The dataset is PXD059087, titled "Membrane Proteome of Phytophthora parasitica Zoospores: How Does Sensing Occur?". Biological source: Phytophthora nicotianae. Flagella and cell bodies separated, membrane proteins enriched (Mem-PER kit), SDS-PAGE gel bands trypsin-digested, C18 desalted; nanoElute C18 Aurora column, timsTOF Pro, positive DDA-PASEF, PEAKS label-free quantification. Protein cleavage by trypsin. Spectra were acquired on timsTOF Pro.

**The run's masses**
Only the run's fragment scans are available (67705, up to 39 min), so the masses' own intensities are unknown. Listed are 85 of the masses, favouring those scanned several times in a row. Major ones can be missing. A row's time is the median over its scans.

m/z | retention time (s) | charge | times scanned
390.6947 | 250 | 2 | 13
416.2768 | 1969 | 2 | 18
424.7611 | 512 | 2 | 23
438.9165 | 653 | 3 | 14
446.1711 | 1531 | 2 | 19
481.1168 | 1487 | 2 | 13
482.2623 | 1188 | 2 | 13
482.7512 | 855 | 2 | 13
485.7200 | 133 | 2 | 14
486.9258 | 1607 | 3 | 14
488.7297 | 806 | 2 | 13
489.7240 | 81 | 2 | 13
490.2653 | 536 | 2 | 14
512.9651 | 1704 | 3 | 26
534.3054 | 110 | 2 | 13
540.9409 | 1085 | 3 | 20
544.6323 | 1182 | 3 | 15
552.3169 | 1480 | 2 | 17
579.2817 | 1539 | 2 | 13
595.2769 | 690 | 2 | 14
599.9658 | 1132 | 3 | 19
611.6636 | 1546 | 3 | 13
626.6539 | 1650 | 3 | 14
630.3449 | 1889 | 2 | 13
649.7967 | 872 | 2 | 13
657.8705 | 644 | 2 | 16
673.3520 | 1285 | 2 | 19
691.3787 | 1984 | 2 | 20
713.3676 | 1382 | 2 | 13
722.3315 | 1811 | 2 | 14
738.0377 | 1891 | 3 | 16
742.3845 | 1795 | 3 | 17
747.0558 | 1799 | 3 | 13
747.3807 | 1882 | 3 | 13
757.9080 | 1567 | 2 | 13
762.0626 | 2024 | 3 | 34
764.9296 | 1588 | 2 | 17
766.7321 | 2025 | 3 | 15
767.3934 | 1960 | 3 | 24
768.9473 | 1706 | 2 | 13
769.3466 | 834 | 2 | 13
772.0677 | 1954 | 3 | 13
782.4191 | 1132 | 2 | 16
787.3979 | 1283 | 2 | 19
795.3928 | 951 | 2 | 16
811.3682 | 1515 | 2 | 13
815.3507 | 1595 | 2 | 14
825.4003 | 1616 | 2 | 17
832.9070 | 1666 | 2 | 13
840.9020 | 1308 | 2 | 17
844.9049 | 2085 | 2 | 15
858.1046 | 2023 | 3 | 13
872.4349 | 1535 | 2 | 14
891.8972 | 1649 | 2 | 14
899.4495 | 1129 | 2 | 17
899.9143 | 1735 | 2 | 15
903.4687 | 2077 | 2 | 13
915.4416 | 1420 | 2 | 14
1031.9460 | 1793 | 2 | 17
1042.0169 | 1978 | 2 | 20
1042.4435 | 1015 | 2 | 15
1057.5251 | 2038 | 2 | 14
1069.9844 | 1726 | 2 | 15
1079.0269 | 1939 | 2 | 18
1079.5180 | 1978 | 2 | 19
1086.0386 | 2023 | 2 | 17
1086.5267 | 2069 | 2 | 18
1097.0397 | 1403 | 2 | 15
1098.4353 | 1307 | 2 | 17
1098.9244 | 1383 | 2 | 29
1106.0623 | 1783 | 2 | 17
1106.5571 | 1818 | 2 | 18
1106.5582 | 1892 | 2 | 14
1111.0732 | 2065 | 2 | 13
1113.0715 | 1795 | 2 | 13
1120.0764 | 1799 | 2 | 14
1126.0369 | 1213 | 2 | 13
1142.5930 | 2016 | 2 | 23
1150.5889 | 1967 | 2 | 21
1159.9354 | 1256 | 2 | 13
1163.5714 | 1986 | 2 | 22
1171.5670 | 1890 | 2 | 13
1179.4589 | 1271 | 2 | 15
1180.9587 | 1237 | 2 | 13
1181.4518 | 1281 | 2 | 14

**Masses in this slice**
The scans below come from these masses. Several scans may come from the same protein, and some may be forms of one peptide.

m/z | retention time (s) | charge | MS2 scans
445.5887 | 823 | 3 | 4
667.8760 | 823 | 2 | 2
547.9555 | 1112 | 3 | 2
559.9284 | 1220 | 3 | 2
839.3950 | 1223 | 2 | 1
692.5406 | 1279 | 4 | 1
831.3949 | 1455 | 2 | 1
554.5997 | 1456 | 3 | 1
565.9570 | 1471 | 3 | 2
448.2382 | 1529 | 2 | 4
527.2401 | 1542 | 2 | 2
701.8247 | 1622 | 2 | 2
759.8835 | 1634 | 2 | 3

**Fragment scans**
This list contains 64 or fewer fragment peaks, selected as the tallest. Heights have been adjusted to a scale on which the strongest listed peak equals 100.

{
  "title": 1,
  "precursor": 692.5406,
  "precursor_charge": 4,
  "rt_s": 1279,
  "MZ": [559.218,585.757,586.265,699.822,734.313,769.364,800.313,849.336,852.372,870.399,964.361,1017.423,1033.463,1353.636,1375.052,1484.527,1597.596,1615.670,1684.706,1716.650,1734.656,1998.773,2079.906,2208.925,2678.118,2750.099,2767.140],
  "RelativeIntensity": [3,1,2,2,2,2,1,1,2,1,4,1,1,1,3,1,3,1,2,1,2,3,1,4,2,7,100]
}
Peptide: GRDDDPLTYHLDGC(cam)STDDDC(cam)HFR (99%)
Fragment ions:
734.313,y5
849.336,y6
964.361,y7
1484.527,y12
1597.596,y13
1734.656,y14
1998.773,y16
2208.925,y18
559.218,b5
870.399,b8
1033.463,b9
585.757,b10^2+
699.822,b12^2+
1615.670,b14
1017.423,b18^2+
1716.650,y14-H2O
852.372,b8-H2O
1684.706,b15-H2O
2767.140,p

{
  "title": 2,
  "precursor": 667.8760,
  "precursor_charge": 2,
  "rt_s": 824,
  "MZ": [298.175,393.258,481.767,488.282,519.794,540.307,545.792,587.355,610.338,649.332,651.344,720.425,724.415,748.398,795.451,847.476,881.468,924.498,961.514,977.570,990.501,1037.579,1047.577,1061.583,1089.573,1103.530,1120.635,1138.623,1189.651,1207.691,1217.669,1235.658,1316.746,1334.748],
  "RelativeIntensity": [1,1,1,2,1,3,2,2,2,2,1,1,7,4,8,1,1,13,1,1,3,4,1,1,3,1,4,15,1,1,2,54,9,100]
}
Peptide: VPTLEAHVNQVK (99%)
Fragment ions:
488.282,y4
587.355,y5
724.415,y6
795.451,y7
924.498,y8
1037.579,y9
1138.623,y10
1235.658,y11
298.175,b3
540.307,b5
748.398,b7
847.476,b8
961.514,b9
1089.573,b10
1217.669,y11-H2O
1061.583,a10
1334.748,p
649.332,internal PTLEAH

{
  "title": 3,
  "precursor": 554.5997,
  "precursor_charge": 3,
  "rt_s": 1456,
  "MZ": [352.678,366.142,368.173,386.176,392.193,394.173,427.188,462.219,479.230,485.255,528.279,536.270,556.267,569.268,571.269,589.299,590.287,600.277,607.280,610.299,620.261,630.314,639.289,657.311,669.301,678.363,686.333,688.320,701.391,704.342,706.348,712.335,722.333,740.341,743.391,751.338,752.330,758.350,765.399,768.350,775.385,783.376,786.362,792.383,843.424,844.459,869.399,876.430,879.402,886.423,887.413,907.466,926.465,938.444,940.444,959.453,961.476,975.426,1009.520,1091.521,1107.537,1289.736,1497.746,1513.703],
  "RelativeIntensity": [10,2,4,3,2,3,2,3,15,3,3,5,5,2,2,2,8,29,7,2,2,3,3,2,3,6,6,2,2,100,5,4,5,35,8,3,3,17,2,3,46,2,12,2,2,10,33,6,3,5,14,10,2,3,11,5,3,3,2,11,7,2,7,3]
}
Peptide: HFTVDWTAPQSNMK (99%)
Fragment ions:
392.193,y3
479.230,y4
607.280,y5
704.342,y6
352.678,y6^2+
775.385,y7
876.430,y8
386.176,b3
485.255,b4
600.277,b5
786.362,b6
887.413,b7
758.350,b13^2+
686.333,y6-H2O
368.173,b3-H2O
768.350,b6-H2O
869.399,b7-H2O
940.444,b8-H2O

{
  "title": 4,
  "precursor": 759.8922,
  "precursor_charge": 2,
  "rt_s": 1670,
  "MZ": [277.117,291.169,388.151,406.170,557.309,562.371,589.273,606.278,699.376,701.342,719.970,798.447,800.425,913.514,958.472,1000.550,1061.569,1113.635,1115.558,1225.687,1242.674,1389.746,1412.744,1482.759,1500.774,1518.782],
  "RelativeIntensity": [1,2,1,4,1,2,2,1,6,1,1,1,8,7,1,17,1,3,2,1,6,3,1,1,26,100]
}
Peptide: EFEISLTHSLASGK (99%)
Fragment ions:
291.169,y3
699.376,y7
800.425,y8
913.514,y9
1000.550,y10
1113.635,y11
557.309,y11^2+
1242.674,y12
1389.746,y13
277.117,b2
606.278,b5
388.151,b3-H2O
701.342,b6-H2O
1518.782,p

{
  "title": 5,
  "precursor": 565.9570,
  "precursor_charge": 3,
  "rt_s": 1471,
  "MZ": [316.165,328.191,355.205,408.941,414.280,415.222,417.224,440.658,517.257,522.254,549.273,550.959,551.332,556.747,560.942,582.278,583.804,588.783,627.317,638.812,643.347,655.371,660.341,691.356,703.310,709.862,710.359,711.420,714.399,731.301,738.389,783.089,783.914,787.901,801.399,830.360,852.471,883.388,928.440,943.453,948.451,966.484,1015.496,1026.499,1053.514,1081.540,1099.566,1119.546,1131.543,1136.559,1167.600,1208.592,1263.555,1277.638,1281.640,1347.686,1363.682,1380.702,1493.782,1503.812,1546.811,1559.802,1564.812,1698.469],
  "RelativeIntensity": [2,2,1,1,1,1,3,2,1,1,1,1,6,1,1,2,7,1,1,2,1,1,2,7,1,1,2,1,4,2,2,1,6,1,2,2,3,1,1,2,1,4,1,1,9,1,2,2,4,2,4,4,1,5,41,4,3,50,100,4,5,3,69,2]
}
Peptide: MALVDLSDHYPVHAK (99%)
Fragment ions:
355.205,y3
551.332,y5
714.399,y6
966.484,y8
1053.514,y9
583.804,y10^2+
1281.640,y11
1380.702,y12
1493.782,y13
1564.812,y14
316.165,b3
643.347,b6
948.451,y8-H2O
1363.682,y12-NH3
738.389,y13-H2O^2+
1546.811,y14-H2O
328.191,internal LVD
415.222,internal VDLS

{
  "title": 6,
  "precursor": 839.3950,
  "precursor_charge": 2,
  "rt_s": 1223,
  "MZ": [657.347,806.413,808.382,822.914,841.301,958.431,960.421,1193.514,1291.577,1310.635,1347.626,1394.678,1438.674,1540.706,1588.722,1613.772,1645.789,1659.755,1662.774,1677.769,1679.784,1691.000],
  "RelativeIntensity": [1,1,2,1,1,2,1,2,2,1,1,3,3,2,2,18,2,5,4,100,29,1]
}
Peptide: HFTVDWTAPQSNM(ox)K (60%)
Fragment ions:
1193.514,y10
1540.706,y13
958.431,b8
1677.769,p

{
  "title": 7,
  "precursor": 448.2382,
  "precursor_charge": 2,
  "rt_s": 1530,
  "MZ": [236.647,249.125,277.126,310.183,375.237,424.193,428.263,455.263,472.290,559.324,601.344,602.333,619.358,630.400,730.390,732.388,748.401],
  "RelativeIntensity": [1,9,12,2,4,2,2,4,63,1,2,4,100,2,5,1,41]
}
Peptide: FEFPVTR (99%)
Fragment ions:
375.237,y3
472.290,y4
236.647,y4^2+
619.358,y5
310.183,y5^2+
748.401,y6
424.193,b3
455.263,y4-NH3
601.344,y5-H2O
602.333,y5-NH3
730.390,y6-H2O
249.125,a2

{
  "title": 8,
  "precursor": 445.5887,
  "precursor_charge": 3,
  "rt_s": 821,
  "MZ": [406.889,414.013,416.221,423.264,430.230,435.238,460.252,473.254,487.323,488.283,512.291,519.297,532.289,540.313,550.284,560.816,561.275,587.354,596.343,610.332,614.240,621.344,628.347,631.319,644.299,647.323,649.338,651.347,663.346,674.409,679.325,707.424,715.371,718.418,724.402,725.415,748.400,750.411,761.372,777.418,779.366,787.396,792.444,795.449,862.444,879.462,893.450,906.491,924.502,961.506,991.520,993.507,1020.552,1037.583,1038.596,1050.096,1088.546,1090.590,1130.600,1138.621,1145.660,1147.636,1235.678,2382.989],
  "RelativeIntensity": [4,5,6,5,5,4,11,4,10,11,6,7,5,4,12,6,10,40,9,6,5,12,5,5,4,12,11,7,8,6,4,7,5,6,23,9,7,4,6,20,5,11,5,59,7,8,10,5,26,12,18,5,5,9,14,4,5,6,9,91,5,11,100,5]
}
The same neutral mass as scan 2, in a different charge state and at about the same time. Shared peaks include that scan's y4, y5, y6, y7, y8, y9, y10 and y11.
Peptide: VPTLEAHVNQVK (99%)
Fragment ions:
488.283,y4
587.354,y5
724.402,y6
795.449,y7
924.502,y8
1037.583,y9
519.297,y9^2+
1138.621,y10
1235.678,y11
540.313,b5
748.400,b7
961.506,b9
906.491,y8-H2O
1020.552,y9-NH3
560.816,y10-H2O^2+

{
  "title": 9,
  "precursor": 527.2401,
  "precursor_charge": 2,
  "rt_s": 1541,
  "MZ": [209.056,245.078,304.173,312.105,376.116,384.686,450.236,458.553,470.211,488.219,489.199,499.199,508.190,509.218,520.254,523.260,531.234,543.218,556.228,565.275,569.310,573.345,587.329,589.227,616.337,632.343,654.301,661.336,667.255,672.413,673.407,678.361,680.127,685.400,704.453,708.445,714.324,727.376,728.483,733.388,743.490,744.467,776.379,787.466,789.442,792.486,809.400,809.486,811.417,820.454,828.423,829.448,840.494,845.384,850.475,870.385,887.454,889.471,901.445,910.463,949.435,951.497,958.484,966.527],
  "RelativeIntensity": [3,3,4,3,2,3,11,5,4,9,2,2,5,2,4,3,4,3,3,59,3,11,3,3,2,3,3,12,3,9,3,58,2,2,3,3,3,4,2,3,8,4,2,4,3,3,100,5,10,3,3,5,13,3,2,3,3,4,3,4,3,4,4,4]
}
Peptide: DEMLDQFR (80%)
Fragment ions:
565.275,y4
678.361,y5
809.400,y6
245.078,b2
376.116,b3
489.199,b4
661.336,y5-NH3
488.219,internal MLDQ

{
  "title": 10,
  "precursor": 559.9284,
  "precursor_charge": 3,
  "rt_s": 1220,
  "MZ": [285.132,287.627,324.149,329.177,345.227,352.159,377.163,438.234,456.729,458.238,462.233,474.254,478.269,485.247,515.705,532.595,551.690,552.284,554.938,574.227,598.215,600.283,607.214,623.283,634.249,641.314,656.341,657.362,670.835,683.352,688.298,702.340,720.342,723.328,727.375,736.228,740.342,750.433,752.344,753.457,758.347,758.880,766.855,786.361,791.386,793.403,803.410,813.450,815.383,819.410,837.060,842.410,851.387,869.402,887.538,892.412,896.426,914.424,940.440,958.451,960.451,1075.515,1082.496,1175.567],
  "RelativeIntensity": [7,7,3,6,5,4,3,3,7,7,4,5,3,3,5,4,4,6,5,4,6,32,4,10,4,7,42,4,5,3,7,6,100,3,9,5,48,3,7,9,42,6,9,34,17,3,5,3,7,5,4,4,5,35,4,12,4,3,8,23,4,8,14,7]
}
Against scan 3, the neutral mass is about 15.99 Da heavier. Shared peaks include that scan's b4, b5 and b6. Shifted by that mass: scan 3's y6 to 720.342, y7 to 791.386, y8 to 892.412.
Peptide: HFTVDWTAPQSNM(ox)K (99%)
Fragment ions:
623.283,y5
720.342,y6
791.386,y7
892.412,y8
285.132,b2
485.247,b4
600.283,b5
786.361,b6
958.451,b8
656.341,y6-CH4SO
702.340,y6-H2O
352.159,y6-NH3^2+
727.375,y7-CH4SO
869.402,b7-H2O
940.440,b8-H2O

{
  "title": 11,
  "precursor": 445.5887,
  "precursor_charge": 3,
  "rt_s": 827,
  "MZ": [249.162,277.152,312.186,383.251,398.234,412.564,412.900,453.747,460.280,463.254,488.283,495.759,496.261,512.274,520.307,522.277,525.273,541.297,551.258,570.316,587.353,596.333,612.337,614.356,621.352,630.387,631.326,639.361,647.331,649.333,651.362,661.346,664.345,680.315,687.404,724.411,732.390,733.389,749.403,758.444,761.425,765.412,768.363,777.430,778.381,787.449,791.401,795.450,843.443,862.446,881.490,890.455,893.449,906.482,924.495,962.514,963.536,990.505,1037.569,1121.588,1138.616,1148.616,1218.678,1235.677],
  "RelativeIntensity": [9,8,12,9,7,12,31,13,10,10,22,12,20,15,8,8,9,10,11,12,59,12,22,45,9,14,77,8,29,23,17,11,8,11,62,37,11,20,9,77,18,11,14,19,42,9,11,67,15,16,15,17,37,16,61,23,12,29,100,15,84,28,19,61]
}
Same precursor as scan 8 and at about the same time. Recurring here: scan 8's y4, y5, y6, y7, y8, y9, y10 and y11.
Peptide: VPTLEAHVNQVK (99%)
Fragment ions:
488.283,y4
587.353,y5
724.411,y6
795.450,y7
924.495,y8
1037.569,y9
1138.616,y10
1235.677,y11
412.564,y11^3+
906.482,y8-H2O
453.747,y8-H2O^2+
1121.588,y10-NH3
512.274,internal PTLEA
649.333,internal PTLEAH

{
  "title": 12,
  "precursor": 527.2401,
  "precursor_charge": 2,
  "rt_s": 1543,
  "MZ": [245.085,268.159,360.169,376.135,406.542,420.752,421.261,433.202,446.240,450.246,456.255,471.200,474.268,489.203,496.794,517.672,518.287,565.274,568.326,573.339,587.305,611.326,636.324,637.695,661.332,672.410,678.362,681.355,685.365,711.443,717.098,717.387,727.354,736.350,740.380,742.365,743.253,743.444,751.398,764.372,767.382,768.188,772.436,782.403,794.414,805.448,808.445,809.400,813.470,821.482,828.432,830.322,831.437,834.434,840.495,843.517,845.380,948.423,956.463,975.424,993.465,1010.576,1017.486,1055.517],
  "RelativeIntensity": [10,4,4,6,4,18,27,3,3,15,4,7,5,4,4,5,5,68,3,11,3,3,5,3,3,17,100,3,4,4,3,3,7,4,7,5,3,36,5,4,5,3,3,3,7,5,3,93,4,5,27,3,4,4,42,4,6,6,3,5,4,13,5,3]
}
Peptide: DEMLDQFR (95%)
Fragment ions:
450.246,y3
565.274,y4
678.362,y5
809.400,y6
489.203,b4
661.332,y5-NH3

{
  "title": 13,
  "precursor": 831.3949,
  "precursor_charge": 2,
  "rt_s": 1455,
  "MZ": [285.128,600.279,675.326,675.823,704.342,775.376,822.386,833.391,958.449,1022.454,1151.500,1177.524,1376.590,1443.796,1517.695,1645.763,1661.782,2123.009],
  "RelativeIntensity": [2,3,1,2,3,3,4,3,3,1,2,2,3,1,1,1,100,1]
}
The same neutral mass as scan 3, at another charge and at about the same time. The peaks in common include that scan's b5, y6 and y7.
Peptide: HFTVDWTAPQSNMK (90%)
Fragment ions:
704.342,y6
775.376,y7
1177.524,y10
600.279,b5
958.449,b8
822.386,p-H2O^2+
1661.782,p

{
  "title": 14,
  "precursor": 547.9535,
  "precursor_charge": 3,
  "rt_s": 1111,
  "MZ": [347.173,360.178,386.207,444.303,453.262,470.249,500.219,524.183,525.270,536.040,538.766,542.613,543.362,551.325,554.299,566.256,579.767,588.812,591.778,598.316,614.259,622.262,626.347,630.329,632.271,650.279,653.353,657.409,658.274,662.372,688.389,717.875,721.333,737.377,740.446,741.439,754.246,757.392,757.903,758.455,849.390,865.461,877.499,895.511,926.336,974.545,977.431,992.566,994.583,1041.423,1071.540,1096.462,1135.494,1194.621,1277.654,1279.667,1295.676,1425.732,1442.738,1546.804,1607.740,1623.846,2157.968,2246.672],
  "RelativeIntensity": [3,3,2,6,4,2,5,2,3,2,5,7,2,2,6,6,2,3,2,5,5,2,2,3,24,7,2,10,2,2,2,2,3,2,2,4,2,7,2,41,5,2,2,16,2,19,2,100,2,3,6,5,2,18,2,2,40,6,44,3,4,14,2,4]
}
Peptide: QAFTSDPHTNVLVGR (99%)
Fragment ions:
543.362,y5
657.409,y6
758.455,y7
895.511,y8
992.566,y9
554.299,y10^2+
1194.621,y11
1295.676,y12
1442.738,y13
757.392,y14^2+
347.173,b3
650.279,b6
740.446,y7-H2O
877.499,y8-H2O
974.545,y9-H2O
588.812,y11-H2O^2+
1277.654,y12-H2O
632.271,b6-H2O

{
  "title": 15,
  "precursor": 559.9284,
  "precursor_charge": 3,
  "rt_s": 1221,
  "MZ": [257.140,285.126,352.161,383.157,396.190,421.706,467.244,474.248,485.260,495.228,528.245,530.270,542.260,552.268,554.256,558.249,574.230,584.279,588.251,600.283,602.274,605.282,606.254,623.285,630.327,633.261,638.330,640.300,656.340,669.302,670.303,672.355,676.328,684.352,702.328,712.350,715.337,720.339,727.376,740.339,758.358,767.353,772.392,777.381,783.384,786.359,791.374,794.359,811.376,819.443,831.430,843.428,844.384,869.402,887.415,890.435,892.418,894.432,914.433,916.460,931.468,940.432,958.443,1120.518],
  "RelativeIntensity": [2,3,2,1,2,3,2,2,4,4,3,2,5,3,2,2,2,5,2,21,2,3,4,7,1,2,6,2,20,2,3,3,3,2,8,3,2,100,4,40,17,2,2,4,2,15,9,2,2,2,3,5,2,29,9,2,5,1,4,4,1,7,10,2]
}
Same precursor as scan 10 and at about the same time. Recurring here: that scan's b5, b6, b8, y5, y6, y7 and y8.
Peptide: HFTVDWTAPQSNM(ox)K (99%)
Fragment ions:
495.228,y4
623.285,y5
720.339,y6
791.374,y7
396.190,y7^2+
892.418,y8
485.260,b4
600.283,b5
786.359,b6
887.415,b7
958.443,b8
528.245,b9^2+
605.282,y5-H2O
606.254,y5-NH3
656.340,y6-CH4SO
702.328,y6-H2O
352.161,y6-NH3^2+
727.376,y7-CH4SO
588.251,y10-H2O^2+
467.244,b4-H2O
869.402,b7-H2O
940.432,b8-H2O
257.140,a2
554.256,p-NH3^3+
574.230,internal PQSNM(ox)

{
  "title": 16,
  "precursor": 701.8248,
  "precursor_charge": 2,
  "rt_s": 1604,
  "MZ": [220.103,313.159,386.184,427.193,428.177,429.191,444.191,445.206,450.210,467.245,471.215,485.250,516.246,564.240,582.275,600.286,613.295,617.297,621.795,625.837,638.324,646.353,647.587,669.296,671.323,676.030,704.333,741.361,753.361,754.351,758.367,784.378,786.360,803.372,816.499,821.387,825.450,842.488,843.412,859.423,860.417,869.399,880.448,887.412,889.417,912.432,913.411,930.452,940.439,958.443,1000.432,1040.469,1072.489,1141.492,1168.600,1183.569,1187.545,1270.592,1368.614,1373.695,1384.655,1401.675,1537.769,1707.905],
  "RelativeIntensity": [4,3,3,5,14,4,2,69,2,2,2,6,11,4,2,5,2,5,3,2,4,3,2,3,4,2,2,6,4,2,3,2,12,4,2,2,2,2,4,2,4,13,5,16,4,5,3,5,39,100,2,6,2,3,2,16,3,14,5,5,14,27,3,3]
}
Relative to scan 13, the neutral mass is about 259.14 Da lighter. Recurring here: scan 13's b5 and b8. Shifted by that mass: scan 13's y6 to 445.206 (y4 here), y7 to 516.246 (y5 here).
Peptide: HFTVDWTAPQSN (99%)
Fragment ions:
445.206,y4
516.246,y5
617.297,y6
803.372,y7
386.184,b3
485.250,b4
600.286,b5
786.360,b6
887.412,b7
958.443,b8
1183.569,b10
1270.592,b11
427.193,y4-H2O
428.177,y4-NH3
1000.432,y9-NH3
467.245,b4-H2O
582.275,b5-H2O
869.399,b7-H2O
940.439,b8-H2O
758.367,a6
930.452,a8

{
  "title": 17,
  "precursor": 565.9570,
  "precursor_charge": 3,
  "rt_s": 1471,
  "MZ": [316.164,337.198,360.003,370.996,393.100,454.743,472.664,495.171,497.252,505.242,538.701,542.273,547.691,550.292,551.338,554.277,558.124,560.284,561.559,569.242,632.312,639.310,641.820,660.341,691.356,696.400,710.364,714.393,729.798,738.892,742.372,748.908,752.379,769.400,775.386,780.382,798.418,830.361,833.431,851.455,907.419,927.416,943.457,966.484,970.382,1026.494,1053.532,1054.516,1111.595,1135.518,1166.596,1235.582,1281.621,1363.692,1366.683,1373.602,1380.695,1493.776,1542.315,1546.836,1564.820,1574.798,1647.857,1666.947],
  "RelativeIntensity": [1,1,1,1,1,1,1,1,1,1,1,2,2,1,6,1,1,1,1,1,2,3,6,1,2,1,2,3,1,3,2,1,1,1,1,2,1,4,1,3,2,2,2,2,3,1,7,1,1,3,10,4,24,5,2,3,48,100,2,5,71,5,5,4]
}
Same precursor as scan 5 and at about the same time. Recurring here: that scan's y5, y6, y8, y9, y11, y12, y13 and y14.
Peptide: MALVDLSDHYPVHAK (99%)
Fragment ions:
551.338,y5
714.393,y6
851.455,y7
966.484,y8
1053.532,y9
1166.596,y10
1281.621,y11
1380.695,y12
1493.776,y13
1564.820,y14
316.164,b3
775.386,b14^2+
337.198,y3-H2O
632.312,y11-H2O^2+
738.892,y13-NH3^2+
560.284,p-NH3^3+
497.252,internal HYPV

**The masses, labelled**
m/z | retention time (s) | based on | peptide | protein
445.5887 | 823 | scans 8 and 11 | VPTLEAHVNQVK | sphingomyelin phosphodiesterase (A0A0W8BV35)
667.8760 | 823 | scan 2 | VPTLEAHVNQVK | sphingomyelin phosphodiesterase (A0A0W8BV35)
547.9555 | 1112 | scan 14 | QAFTSDPHTNVLVGR | sphingomyelin phosphodiesterase (A0A0W8BV35)
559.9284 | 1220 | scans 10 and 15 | HFTVDWTAPQSNM(ox)K | sphingomyelin phosphodiesterase (A0A0W8BV35)
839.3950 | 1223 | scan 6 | HFTVDWTAPQSNM(ox)K (uncertain) | sphingomyelin phosphodiesterase (A0A0W8BV35), if the peptide is right
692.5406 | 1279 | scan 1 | GRDDDPLTYHLDGC(cam)STDDDC(cam)HFR | sphingomyelin phosphodiesterase (A0A0W8BV35)
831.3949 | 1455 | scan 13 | HFTVDWTAPQSNMK | sphingomyelin phosphodiesterase (A0A0W8BV35)
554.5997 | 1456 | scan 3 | HFTVDWTAPQSNMK | sphingomyelin phosphodiesterase (A0A0W8BV35)
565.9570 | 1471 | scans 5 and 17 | MALVDLSDHYPVHAK | sphingomyelin phosphodiesterase (A0A0W8BV35)
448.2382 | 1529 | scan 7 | FEFPVTR | sphingomyelin phosphodiesterase (A0A0W8BV35)
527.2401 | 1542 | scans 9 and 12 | DEMLDQFR | sphingomyelin phosphodiesterase (A0A0W8BV35)
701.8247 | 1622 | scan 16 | HFTVDWTAPQSN | sphingomyelin phosphodiesterase (A0A0W8BV35)
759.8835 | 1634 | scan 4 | EFEISLTHSLASGK | sphingomyelin phosphodiesterase (A0A0W8BV35)

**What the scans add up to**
- Scans 1, 2, 3, 4, 5, 7, 8, 10, 11, 12, 13, 14, 15, 16 and 17: 9 peptides of sphingomyelin phosphodiesterase (AM587_10005425, A0A0W8BV35). These scans cover residues 67-74, 205-219, 301-348, 351-373 and 458-471 of its 882 residues. Scans 6 and 9 may belong here too.